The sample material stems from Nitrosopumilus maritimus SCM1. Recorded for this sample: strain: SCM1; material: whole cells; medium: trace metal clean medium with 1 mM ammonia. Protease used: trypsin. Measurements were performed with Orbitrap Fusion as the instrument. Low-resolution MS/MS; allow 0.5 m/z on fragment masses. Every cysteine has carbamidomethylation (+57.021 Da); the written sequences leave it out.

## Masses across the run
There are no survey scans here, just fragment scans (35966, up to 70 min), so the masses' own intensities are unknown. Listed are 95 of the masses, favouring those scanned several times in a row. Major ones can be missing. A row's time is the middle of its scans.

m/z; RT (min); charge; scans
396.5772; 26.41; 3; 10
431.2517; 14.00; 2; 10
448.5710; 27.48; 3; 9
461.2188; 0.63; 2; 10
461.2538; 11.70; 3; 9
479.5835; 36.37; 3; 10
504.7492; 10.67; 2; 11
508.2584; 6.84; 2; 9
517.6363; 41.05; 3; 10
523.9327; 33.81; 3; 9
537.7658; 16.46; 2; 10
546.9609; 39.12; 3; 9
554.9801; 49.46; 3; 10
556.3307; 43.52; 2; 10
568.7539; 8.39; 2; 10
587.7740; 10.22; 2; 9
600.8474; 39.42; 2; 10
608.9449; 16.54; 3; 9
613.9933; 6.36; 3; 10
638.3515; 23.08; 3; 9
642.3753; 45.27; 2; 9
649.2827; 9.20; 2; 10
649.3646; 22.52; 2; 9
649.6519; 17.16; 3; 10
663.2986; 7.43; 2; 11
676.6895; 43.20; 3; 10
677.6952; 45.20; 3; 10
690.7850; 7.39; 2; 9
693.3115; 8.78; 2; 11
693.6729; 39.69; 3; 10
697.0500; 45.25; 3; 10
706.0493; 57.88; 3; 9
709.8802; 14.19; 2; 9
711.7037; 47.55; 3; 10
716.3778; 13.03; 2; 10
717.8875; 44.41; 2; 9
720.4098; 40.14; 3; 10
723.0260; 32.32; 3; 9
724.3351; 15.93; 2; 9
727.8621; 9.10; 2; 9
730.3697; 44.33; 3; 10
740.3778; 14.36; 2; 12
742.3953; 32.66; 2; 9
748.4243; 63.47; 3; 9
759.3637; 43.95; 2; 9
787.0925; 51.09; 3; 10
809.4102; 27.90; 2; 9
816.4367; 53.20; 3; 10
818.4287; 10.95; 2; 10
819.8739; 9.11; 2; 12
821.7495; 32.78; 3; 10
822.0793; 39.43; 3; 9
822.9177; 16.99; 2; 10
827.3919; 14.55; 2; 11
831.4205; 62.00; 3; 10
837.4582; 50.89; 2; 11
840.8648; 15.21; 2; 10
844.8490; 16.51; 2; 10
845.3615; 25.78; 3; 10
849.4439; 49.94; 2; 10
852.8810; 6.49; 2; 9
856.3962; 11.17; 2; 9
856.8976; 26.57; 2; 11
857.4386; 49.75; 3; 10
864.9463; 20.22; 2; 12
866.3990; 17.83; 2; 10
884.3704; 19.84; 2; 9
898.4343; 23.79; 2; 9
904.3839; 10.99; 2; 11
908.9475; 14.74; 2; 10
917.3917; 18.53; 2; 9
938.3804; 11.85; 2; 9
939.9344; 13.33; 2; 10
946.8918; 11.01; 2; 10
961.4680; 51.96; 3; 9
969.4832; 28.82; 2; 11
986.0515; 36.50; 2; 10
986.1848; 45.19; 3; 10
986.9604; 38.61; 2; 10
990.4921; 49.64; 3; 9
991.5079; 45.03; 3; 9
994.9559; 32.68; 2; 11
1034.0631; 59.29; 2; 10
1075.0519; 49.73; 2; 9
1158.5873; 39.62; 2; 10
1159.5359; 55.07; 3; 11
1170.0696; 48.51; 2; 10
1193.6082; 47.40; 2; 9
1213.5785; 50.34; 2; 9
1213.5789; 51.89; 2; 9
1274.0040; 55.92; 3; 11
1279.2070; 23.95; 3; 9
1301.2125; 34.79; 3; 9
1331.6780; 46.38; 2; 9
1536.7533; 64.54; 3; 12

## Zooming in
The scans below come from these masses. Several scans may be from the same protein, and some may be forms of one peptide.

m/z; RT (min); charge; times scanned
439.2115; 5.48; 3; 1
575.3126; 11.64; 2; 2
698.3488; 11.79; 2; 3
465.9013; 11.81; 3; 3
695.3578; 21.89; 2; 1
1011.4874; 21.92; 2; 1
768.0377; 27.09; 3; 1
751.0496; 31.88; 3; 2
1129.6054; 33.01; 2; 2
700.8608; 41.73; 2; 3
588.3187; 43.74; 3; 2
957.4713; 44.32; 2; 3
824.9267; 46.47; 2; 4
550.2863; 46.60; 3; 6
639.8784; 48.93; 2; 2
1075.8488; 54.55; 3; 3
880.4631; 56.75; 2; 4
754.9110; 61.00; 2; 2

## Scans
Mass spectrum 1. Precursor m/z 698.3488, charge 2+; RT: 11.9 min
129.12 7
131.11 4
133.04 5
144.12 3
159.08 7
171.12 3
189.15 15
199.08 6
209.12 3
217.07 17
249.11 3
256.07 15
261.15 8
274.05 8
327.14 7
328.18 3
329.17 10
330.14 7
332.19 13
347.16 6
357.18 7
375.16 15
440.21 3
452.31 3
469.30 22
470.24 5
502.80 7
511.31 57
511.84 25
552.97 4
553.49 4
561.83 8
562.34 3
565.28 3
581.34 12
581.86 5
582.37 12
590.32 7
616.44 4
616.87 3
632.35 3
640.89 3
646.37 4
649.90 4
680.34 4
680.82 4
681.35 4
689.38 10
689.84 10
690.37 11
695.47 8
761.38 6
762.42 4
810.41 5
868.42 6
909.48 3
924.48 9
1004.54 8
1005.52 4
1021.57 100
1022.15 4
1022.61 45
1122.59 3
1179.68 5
Matched peaks:
y2: 261.15
y3: 332.19
y4: 469.30
y5: 582.37
y6: 695.47
y7: 810.41
y8: 924.48
y9: 1021.57
y9++: 511.31
y10: 1122.59
y10++: 561.83
y11: 1179.68
y11++: 590.32
y12++: 640.89
b2: 217.07
b3: 274.05
b4: 375.16
y1-H2O: 129.12
y4-NH3: 452.31
y5-NH3: 565.28
y9-NH3: 1004.54
y11-H2O++: 581.34
b2-H2O: 199.08
b3-H2O: 256.07
b4-H2O: 357.18
b9-H2O: 909.48
a2: 189.15
a4: 347.16
parent-H2O++: 689.38
y4 isotope: 470.24
y9-NH3 isotope: 1005.52
Best hit: DTGTPNDILHANK
ID confidence: 99%
Alternatives: none close

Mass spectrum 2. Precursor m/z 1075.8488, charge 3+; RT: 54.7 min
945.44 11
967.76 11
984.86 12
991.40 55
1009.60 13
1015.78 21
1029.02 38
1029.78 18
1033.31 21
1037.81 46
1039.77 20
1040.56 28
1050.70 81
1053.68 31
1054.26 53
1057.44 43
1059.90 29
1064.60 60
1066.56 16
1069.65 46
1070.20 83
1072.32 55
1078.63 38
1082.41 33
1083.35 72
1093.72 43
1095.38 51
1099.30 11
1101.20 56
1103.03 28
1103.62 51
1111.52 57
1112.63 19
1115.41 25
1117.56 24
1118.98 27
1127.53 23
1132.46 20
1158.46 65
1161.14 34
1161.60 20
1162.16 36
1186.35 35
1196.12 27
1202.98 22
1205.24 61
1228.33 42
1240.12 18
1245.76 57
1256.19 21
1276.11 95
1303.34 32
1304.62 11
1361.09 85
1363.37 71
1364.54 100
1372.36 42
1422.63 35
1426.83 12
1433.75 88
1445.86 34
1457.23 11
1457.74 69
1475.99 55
Matched peaks:
y12: 1304.62
parent-H2O+++: 1070.20
Best hit: TNYENSDADALLLLCEVDNPTQFGIADVK
ID confidence: 60%
Alternatives: none close

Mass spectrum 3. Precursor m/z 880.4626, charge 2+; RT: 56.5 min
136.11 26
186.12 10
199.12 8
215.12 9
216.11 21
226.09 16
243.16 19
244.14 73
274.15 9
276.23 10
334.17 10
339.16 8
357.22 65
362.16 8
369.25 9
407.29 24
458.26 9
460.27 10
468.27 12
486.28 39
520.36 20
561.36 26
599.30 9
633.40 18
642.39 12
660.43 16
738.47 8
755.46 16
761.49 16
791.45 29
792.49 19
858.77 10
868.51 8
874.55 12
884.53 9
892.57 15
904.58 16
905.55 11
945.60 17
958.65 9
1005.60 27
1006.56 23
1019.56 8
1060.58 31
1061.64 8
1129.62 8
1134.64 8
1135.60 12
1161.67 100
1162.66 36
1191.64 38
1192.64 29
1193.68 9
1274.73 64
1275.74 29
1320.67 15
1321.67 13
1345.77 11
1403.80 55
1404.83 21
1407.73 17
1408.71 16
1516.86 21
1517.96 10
Matched peaks:
y2: 276.23
y3: 407.29
y4: 520.36
y5: 633.40
y6: 761.49
y7: 874.55
y8: 945.60
y9: 1060.58
y10: 1161.67
y11: 1274.73
y12: 1403.80
y13: 1516.86
b2: 244.14
b3: 357.22
b4: 486.28
b5: 599.30
b2-H2O: 226.09
b3-H2O: 339.16
b4-H2O: 468.27
b8-H2O: 868.51
a2: 216.11
a4: 458.26
y9 isotope: 1061.64
y10 isotope: 1162.66
y11 isotope: 1275.74
y12 isotope: 1404.83
y13 isotope: 1517.96
Best hit: NELEITDALQLLMEK
ID confidence: 99%
Alternatives: none close

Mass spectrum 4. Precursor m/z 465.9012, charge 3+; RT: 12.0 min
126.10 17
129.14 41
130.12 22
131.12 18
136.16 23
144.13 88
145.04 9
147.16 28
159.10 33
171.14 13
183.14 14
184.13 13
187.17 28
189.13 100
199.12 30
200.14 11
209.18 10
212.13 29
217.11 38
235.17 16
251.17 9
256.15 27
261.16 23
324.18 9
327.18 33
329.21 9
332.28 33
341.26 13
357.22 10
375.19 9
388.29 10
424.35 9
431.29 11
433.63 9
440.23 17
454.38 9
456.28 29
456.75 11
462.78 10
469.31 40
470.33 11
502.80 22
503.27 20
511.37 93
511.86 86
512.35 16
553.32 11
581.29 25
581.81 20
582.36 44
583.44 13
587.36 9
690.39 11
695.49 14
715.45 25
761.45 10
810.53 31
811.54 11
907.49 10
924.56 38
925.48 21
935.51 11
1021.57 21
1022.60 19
Same neutral mass as scan 1, at another charge and at about the same time. The peaks in common include scan 1's y3, y4, y5, y6, y7, y8, y9 and y9++.
Matched peaks:
y1: 147.16
y2: 261.16
y3: 332.28
y4: 469.31
y4++: 235.17
y5: 582.36
y6: 695.49
y7: 810.53
y8: 924.56
y8++: 462.78
y9: 1021.57
y9++: 511.37
b2: 217.11
b4: 375.19
y1-H2O: 129.14
y8-NH3: 907.49
b2-H2O: 199.12
b3-H2O: 256.15
b4-H2O: 357.22
a2: 189.13
y4 isotope: 470.33
y5 isotope: 583.44
y7 isotope: 811.54
y8 isotope: 925.48
Best hit: DTGTPNDILHANK
ID confidence: 99%
Alternatives: none close

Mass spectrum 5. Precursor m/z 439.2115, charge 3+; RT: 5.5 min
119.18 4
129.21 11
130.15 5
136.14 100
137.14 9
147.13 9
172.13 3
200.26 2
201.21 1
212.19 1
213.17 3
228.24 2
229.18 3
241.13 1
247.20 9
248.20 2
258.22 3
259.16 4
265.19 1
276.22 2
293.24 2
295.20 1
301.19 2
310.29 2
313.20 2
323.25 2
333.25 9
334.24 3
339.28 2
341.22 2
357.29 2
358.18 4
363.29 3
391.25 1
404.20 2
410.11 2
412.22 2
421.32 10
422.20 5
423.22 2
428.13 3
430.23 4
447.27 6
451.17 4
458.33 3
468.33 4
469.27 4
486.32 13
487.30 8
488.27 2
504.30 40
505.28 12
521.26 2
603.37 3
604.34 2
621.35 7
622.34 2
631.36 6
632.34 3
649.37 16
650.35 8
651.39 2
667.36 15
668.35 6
Matched peaks:
y1: 147.13
y3: 333.25
y4: 447.27
y5: 504.30
y6: 667.36
b3: 357.29
b4: 486.32
b5: 649.37
y1-H2O: 129.21
y2-H2O: 258.22
y2-NH3: 259.16
y4-NH3: 430.23
b3-H2O: 339.28
b4-H2O: 468.33
b4-NH3: 469.27
b5-H2O: 631.36
immonium Y: 136.14
y5 isotope: 505.28
b5 isotope: 650.35
y6 isotope: 668.35
Best hit: KVEEYYGNGEK
ID confidence: 99%
Alternatives: none close

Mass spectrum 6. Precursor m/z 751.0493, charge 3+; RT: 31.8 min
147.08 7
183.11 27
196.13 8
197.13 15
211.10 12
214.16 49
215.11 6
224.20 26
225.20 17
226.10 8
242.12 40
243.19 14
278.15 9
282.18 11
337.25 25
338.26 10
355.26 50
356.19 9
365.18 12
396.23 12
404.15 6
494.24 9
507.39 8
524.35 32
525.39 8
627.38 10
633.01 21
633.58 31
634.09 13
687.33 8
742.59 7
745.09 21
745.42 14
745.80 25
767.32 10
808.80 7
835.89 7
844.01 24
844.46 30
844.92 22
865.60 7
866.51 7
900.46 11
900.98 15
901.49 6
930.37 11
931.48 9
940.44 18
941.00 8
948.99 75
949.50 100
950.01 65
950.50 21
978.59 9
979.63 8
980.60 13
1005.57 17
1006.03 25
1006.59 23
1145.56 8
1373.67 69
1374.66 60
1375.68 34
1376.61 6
Matched peaks:
y1: 147.08
y2: 278.15
y3: 365.18
y3++: 183.11
y4: 494.24
y6: 767.32
y7: 930.37
y9: 1145.56
y11: 1373.67
y11++: 687.33
y13++: 808.80
y14++: 844.01
y15++: 900.46
y16++: 948.99
y16+++: 633.01
y17++: 1005.57
b2: 242.12
b3: 355.26
y12-H2O++: 742.59
b2-H2O: 224.20
b3-H2O: 337.25
b17-H2O++: 978.59
a2: 214.16
parent-H2O+++: 745.09
b3 isotope: 356.19
y11 isotope: 1374.66
Best hit: QLLPIANKPMSQYCIESMK
ID confidence: 99%
Alternatives: none close

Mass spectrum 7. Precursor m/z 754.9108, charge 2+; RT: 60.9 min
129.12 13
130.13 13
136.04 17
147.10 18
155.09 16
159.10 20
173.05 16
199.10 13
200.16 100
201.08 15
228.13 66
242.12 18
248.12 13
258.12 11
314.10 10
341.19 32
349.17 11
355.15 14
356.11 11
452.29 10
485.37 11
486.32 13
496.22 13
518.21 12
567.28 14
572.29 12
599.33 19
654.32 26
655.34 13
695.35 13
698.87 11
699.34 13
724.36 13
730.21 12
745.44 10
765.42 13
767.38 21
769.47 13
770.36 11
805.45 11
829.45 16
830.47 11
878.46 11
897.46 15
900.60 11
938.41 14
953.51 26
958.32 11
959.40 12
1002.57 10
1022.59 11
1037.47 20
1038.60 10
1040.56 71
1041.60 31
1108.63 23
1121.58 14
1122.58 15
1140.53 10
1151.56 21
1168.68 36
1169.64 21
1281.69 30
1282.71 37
Matched peaks:
y1: 147.10
y2: 248.12
y3: 349.17
y4: 496.22
y5: 567.28
y6: 654.32
y7: 767.38
y8: 953.51
y9: 1040.56
y10: 1168.68
y11: 1281.69
b2: 228.13
b3: 341.19
y1-H2O: 129.12
y10-NH3: 1151.56
b4-NH3: 452.29
b6-H2O: 724.36
a2: 200.16
immonium W: 159.10
y6 isotope: 655.34
y9 isotope: 1041.60
y10 isotope: 1169.64
Best hit: NILQSWISAFTTK
ID confidence: 99%
Alternatives: none close

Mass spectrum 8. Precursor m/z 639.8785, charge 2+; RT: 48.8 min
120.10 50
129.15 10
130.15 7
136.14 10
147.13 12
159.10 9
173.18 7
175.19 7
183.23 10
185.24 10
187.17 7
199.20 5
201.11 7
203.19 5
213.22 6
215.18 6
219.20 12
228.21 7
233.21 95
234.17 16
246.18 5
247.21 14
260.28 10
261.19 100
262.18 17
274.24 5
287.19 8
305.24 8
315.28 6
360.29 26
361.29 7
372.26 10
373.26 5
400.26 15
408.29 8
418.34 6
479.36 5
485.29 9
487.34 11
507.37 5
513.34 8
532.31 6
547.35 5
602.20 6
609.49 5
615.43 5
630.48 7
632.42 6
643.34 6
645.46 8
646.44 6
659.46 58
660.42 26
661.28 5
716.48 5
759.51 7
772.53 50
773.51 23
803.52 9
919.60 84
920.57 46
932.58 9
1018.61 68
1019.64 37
Matched peaks:
y1: 147.13
y2: 260.28
y4: 487.34
y6: 659.46
y7: 772.53
y8: 919.60
y9: 1018.61
b2: 261.19
b3: 360.29
b4: 507.37
y1-H2O: 129.15
a2: 233.21
a4: 479.36
b3 isotope: 361.29
y6 isotope: 660.42
y7 isotope: 773.51
y8 isotope: 920.57
Best hit: FLVFLGDNILK
ID confidence: 99%
Alternatives: none close

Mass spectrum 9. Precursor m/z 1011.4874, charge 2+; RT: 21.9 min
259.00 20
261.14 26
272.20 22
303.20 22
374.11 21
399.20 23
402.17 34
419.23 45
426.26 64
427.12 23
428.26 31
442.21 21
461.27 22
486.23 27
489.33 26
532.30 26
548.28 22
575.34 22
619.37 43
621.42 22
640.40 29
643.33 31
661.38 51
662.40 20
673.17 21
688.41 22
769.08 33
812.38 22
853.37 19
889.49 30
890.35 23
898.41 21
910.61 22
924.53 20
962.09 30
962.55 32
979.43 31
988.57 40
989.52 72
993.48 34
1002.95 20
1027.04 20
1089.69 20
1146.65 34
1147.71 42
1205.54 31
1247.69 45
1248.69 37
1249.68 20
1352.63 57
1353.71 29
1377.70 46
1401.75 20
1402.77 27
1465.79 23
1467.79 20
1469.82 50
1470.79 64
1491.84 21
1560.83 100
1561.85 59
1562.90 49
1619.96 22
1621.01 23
Matched peaks:
y3: 374.11
y4: 461.27
y5: 575.34
y6: 688.41
y8++: 489.33
y10: 1205.54
y11: 1352.63
y12: 1465.79
b4-H2O: 426.26
y11 isotope: 1353.71
Best hit: IENSIIM(ox)NNCEINSNIK
ID confidence: 99%
Alternatives: none close

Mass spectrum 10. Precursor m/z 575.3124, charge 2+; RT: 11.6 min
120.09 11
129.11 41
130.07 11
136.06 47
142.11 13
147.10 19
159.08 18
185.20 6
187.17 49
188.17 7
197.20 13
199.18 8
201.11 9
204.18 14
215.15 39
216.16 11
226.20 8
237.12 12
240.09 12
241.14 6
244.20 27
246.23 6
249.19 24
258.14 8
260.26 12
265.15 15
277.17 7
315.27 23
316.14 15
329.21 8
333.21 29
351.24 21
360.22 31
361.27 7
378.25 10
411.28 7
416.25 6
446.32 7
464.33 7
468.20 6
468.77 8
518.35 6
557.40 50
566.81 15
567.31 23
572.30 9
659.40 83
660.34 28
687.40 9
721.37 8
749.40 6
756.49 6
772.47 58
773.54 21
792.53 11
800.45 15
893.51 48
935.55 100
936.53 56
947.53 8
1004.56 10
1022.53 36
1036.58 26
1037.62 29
Matched peaks:
y1: 147.10
y2: 244.20
y3: 315.27
y5: 572.30
y6: 659.40
y7: 772.47
y8: 935.55
y8++: 468.20
y9: 1036.58
b2: 215.15
b3: 378.25
y1-H2O: 129.11
y2-H2O: 226.20
b2-H2O: 197.20
b3-H2O: 360.22
a2: 187.17
immonium Y: 136.06
b3-H2O isotope: 361.27
y6 isotope: 660.34
y7 isotope: 773.54
y8 isotope: 936.53
Best hit: ITYISQEAPK
ID confidence: 99%
Alternatives: none close

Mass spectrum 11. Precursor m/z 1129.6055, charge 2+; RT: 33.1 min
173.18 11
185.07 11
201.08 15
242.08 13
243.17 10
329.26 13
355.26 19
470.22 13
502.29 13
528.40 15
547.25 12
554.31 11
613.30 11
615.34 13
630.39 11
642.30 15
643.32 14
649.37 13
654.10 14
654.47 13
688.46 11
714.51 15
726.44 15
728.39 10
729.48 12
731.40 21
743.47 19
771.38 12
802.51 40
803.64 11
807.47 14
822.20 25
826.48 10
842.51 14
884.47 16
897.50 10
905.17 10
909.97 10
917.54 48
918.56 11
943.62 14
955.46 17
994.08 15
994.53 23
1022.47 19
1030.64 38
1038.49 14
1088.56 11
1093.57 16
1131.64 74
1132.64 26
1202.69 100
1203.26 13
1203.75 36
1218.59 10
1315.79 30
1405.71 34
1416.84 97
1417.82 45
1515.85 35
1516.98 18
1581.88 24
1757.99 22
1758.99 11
Matched peaks:
y4: 502.29
y5: 630.39
y6: 731.40
y7: 802.51
y8: 917.54
y9: 1030.64
y10: 1131.64
y11: 1202.69
y12: 1315.79
y13: 1416.84
y14: 1515.85
y16: 1757.99
b2: 173.18
b6: 615.34
b7: 743.47
b8: 842.51
y5-NH3: 613.30
y6-NH3: 714.51
b3-H2O: 242.08
b4-H2O: 355.26
b7-NH3: 726.44
b9 or y17++: 943.62
y7 isotope: 803.64
y8 isotope: 918.56
y10 isotope: 1132.64
y13 isotope: 1417.82
y14 isotope: 1516.98
y16 isotope: 1758.99
Best hit: ATSIQNQVTLATIDATQQNIK
ID confidence: 99%
Alternatives: none close

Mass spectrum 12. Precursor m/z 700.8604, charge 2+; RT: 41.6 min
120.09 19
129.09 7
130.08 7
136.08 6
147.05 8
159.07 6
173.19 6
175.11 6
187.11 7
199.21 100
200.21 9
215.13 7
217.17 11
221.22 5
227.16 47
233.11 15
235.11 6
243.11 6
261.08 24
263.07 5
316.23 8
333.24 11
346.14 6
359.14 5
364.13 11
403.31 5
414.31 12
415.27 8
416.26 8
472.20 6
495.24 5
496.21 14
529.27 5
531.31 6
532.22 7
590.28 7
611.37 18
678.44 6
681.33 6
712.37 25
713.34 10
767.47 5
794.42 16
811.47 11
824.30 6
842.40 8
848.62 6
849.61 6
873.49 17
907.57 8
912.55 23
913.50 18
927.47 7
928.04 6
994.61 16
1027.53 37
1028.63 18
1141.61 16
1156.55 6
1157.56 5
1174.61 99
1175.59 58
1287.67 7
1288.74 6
Matched peaks:
y1: 147.05
y2: 333.24
y3: 496.21
y4: 611.37
y5: 712.37
y6: 811.47
y7: 912.55
y8: 1027.53
y9: 1174.61
y10: 1287.67
b2: 227.16
b5: 590.28
y1-H2O: 129.09
y1-NH3: 130.08
y2-NH3: 316.23
y6-NH3: 794.42
y9-H2O: 1156.55
a2: 199.21
immonium F: 120.09
immonium Y: 136.08
immonium W: 159.07
y5 isotope: 713.34
y8 isotope: 1028.63
y9 isotope: 1175.59
y10 isotope: 1288.74
Best hit: IIFDTVTDYWK
ID confidence: 99%
Alternatives: none close

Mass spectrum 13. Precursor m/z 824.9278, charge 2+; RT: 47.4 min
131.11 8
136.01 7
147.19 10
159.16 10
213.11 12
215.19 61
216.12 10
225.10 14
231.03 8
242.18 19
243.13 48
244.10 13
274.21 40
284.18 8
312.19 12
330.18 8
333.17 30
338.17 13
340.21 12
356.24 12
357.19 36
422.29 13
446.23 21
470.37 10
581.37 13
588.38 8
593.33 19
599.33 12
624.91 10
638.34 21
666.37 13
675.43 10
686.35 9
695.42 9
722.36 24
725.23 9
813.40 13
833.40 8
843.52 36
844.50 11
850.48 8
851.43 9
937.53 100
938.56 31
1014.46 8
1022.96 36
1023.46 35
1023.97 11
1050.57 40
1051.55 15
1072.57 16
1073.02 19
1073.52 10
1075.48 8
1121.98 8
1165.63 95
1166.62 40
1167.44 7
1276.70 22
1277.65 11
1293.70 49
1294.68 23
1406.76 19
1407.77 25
Matched peaks:
y1: 147.19
y3: 333.17
y4: 446.23
y5: 593.33
y6: 722.36
y7: 850.48
y8: 937.53
y9: 1050.57
y10: 1165.63
y11: 1293.70
y12: 1406.76
b2: 243.13
b3: 356.24
b5: 599.33
y7-NH3: 833.40
y11-NH3: 1276.70
y11-H2O++: 638.34
b2-H2O: 225.10
b3-H2O: 338.17
b5-H2O: 581.37
b6-NH3: 695.42
a2: 215.19
y8 isotope: 938.56
y9 isotope: 1051.55
y10 isotope: 1166.62
y11-NH3 isotope: 1277.65
y11 isotope: 1294.68
Best hit: EILQDISQEFLGEK
ID confidence: 99%
Alternatives: none close

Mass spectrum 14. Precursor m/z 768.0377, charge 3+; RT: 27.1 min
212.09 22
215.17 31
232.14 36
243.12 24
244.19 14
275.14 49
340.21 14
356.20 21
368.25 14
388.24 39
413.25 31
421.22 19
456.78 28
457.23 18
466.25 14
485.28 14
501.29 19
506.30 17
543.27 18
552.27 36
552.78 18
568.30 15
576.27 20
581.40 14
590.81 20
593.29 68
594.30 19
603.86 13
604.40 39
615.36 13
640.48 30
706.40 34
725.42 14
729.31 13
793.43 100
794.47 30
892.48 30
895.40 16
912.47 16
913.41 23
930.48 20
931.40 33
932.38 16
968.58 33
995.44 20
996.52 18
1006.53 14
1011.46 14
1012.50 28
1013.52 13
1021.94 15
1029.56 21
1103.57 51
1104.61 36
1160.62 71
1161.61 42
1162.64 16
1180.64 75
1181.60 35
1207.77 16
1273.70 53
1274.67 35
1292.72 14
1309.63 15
Matched peaks:
y3: 421.22
y5: 593.29
y6: 706.40
y7: 793.43
y8: 892.48
y9: 1006.53
y10: 1103.57
y10++: 552.27
y11: 1160.62
y12: 1273.70
b2: 275.14
b3: 388.24
b4: 501.29
b5: 615.36
b6: 729.31
b8: 930.48
b9: 1029.56
y5-NH3: 576.27
y10-H2O++: 543.27
b8-H2O: 912.47
b8-NH3: 913.41
b9-H2O: 1011.46
b9-NH3: 1012.50
y5 isotope: 594.30
y7 isotope: 794.47
b9-NH3 isotope: 1013.52
y10 isotope: 1104.61
y11 isotope: 1161.61
y12 isotope: 1274.67
Best hit: NCIINNNSVIGPNVSIGDNCK
ID confidence: 99%
Alternatives: none close

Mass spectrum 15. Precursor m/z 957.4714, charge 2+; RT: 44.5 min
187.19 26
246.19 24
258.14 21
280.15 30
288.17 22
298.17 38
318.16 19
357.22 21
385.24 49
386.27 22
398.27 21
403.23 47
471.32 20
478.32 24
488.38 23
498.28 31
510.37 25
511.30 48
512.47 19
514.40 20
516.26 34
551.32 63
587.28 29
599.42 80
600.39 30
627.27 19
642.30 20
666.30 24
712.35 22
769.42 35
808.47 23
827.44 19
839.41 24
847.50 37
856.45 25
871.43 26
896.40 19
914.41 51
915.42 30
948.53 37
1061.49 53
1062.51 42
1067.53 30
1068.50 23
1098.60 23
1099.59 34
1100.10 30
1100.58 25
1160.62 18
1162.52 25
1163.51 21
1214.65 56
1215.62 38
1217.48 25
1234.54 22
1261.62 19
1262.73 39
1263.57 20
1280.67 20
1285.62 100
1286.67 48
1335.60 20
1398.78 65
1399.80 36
Matched peaks:
y4: 551.32
y8: 1067.53
y9: 1214.65
y10: 1285.62
y11: 1398.78
b4: 403.23
b5: 516.26
b8: 847.50
y2-H2O: 258.14
b3-H2O: 298.17
b4-H2O: 385.24
b5-H2O: 498.28
a3: 288.17
a5: 488.38
parent-H2O++: 948.53
y8 isotope: 1068.50
y9 isotope: 1215.62
y10 isotope: 1286.67
y11 isotope: 1399.80
Best hit: ISDSIIAFDCQIFQEK
ID confidence: 90%
Alternatives: none close

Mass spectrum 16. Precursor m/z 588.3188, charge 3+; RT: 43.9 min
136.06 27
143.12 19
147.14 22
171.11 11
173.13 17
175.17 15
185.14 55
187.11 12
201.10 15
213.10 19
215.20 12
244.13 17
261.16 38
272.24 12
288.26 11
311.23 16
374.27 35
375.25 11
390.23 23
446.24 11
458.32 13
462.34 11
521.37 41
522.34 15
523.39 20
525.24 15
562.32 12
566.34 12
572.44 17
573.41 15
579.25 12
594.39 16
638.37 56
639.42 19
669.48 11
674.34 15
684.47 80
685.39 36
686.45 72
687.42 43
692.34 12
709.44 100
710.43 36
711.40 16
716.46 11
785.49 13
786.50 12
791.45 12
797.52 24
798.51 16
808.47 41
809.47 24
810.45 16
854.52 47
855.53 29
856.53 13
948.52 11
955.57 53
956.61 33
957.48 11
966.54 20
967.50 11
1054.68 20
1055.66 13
Matched peaks:
y1: 147.14
y2: 261.16
y3: 374.27
y4: 521.37
y5: 684.47
y6: 797.52
y7: 854.52
y8: 955.57
y9: 1054.68
b2: 213.10
b5: 525.24
b6: 638.37
b7: 709.44
b8: 808.47
b10: 966.54
b7-NH3: 692.34
b9-H2O++: 446.24
b10-H2O: 948.52
b13-H2O++: 686.45
a2: 185.14
immonium Y: 136.06
y3 isotope: 375.25
y4 isotope: 522.34
b6 isotope: 639.42
y5 isotope: 685.39
b7 isotope: 710.43
b8 isotope: 809.47
y7 isotope: 855.53
y8 isotope: 956.61
b10 isotope: 967.50
y9 isotope: 1055.66
Best hit: DPPTNLAVTGIYFLNK
ID confidence: 99%
Alternatives: none close

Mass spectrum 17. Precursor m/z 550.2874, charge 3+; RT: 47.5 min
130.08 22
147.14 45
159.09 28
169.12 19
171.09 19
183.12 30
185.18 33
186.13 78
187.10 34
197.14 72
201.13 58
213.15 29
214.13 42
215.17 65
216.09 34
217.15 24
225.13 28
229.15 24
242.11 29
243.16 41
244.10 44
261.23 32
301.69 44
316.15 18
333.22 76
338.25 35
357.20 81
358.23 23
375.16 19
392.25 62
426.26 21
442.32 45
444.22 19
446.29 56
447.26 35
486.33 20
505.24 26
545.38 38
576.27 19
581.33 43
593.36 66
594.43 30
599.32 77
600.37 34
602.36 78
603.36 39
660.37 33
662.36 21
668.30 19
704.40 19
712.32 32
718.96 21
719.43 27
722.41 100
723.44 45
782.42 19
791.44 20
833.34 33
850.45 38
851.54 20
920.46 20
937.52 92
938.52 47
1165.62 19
Same neutral mass as scan 13, at another charge and at about the same time. Shared peaks include that scan's y1, y3, y4, y5, y6, y7, y8 and y10.
Matched peaks:
y1: 147.14
y3: 333.22
y4: 446.29
y5: 593.36
y6: 722.41
y7: 850.45
y8: 937.52
y10: 1165.62
b2: 243.16
b5: 599.32
b6: 712.32
b10++: 602.36
y1-NH3: 130.08
y3-NH3: 316.15
y5-NH3: 576.27
y8-NH3: 920.46
b2-H2O: 225.13
b3-H2O: 338.25
b5-H2O: 581.33
b7-NH3: 782.42
a2: 215.17
y5 isotope: 594.43
b5 isotope: 600.37
y6 isotope: 723.44
y7 isotope: 851.54
y8 isotope: 938.52
Best hit: EILQDISQEFLGEK
ID confidence: 99%
Alternatives: none close

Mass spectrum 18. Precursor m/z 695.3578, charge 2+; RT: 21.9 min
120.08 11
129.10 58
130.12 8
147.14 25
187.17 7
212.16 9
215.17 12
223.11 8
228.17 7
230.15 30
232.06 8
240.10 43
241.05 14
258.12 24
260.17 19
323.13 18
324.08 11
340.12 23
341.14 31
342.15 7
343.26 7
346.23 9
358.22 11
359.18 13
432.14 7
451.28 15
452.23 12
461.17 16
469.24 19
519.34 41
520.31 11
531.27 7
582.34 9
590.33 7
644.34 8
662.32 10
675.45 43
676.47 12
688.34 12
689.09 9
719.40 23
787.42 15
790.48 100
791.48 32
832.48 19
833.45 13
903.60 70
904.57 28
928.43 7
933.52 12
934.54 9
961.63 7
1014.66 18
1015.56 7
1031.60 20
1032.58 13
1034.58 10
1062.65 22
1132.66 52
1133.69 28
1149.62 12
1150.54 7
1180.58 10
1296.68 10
Matched peaks:
y1: 147.14
y2: 260.17
y4: 519.34
y6: 675.45
y7: 790.48
y8: 903.60
y9: 1031.60
y10: 1132.66
b2: 258.12
b3: 359.18
y1-H2O: 129.10
b2-H2O: 240.10
b3-H2O: 341.14
b4-H2O: 469.24
b5-H2O: 582.34
a2: 230.15
y4 isotope: 520.31
y6 isotope: 676.47
y7 isotope: 791.48
y8 isotope: 904.57
y9 isotope: 1032.58
y10 isotope: 1133.69
Best hit: EQTQIDGVCVLK
ID confidence: 99%
Alternatives: none close

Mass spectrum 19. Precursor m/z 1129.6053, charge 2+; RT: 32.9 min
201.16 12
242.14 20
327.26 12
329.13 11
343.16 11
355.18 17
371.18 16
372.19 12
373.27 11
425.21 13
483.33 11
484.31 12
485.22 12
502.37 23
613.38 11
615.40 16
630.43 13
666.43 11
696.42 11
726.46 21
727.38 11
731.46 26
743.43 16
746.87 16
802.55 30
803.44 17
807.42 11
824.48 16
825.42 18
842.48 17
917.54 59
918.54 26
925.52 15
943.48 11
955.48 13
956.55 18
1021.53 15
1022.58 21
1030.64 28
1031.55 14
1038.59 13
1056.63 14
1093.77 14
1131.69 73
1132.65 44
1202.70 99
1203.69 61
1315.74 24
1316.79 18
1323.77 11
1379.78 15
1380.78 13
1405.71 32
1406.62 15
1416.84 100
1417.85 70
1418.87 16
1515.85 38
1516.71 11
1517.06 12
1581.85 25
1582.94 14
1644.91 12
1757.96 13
The same precursor as scan 11 and at about the same time. Shared peaks include that scan's y8, y9, y10, y11, y12, y13, y14 and y16.
Matched peaks:
y4: 502.37
y5: 630.43
y6: 731.46
y7: 802.55
y8: 917.54
y9: 1030.64
y10: 1131.69
y11: 1202.70
y12: 1315.74
y13: 1416.84
y14: 1515.85
y16: 1757.96
b4: 373.27
b6: 615.40
b7: 743.43
b8: 842.48
b9: 943.48
b10: 1056.63
y5-NH3: 613.38
b3-H2O: 242.14
b4-H2O: 355.18
b5-H2O: 483.33
b7-NH3: 726.46
b8-H2O: 824.48
b8-NH3: 825.42
b9-H2O: 925.52
b10-H2O: 1038.59
b13-H2O: 1323.77
b5-NH3 or y4-H2O: 484.31
b7-NH3 isotope: 727.38
y7 isotope: 803.44
y8 isotope: 918.54
y9 isotope: 1031.55
y10 isotope: 1132.65
y11 isotope: 1203.69
y12 isotope: 1316.79
y13 isotope: 1417.85
y14 isotope: 1516.71
Best hit: ATSIQNQVTLATIDATQQNIK
ID confidence: 99%
Alternatives: none close

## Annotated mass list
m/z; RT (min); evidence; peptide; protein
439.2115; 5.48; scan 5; KVEEYYGNGEK; Glucose-1-phosphate thymidyltransferase (A9A1Q3)
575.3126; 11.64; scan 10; ITYISQEAPK; Glucose-1-phosphate thymidyltransferase (A9A1Q3)
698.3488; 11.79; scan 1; DTGTPNDILHANK; Glucose-1-phosphate thymidyltransferase (A9A1Q3)
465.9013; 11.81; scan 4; DTGTPNDILHANK; Glucose-1-phosphate thymidyltransferase (A9A1Q3)
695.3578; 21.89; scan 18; EQTQIDGVCVLK; Glucose-1-phosphate thymidyltransferase (A9A1Q3)
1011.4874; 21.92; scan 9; IENSIIM(ox)NNCEINSNIK; Glucose-1-phosphate thymidyltransferase (A9A1Q3)
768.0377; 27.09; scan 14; NCIINNNSVIGPNVSIGDNCK; Glucose-1-phosphate thymidyltransferase (A9A1Q3)
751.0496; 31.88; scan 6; QLLPIANKPMSQYCIESMK; Glucose-1-phosphate thymidyltransferase (A9A1Q3)
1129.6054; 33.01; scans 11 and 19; ATSIQNQVTLATIDATQQNIK; Phasin family protein (A9A3F6)
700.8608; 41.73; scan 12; IIFDTVTDYWK; Glucose-1-phosphate thymidyltransferase (A9A1Q3)
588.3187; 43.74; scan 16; DPPTNLAVTGIYFLNK; Glucose-1-phosphate thymidyltransferase (A9A1Q3)
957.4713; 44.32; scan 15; ISDSIIAFDCQIFQEK; Glucose-1-phosphate thymidyltransferase (A9A1Q3)
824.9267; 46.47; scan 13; EILQDISQEFLGEK; Glucose-1-phosphate thymidyltransferase (A9A1Q3)
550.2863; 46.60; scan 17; EILQDISQEFLGEK; Glucose-1-phosphate thymidyltransferase (A9A1Q3)
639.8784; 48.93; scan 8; FLVFLGDNILK; Glucose-1-phosphate thymidyltransferase (A9A1Q3)
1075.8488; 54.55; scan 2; TNYENSDADALLLLCEVDNPTQFGIADVK (uncertain); Glucose-1-phosphate thymidyltransferase (A9A1Q3), if the peptide is right
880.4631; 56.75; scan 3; NELEITDALQLLMEK; Glucose-1-phosphate thymidyltransferase (A9A1Q3)
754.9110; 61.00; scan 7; NILQSWISAFTTK; Phasin family protein (A9A3F6)

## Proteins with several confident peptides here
- Scans 1, 3, 4, 5, 6, 8, 9, 10, 12, 13, 14, 15, 16, 17 and 18: 13 peptides of Glucose-1-phosphate thymidyltransferase (Nmar_0124, A9A1Q3). These scans cover residues 24-42, 60-70, 75-84, 102-112, 161-176, 191-205, 209-258, 277-297 and 303-335 of its 351 residues. Scan 2 may belong here too.
- Scans 7, 11 and 19: 2 peptides of Phasin family protein (Nmar_0992, A9A3F6). These scans cover residues 93-113 and 128-140 of its 142 residues.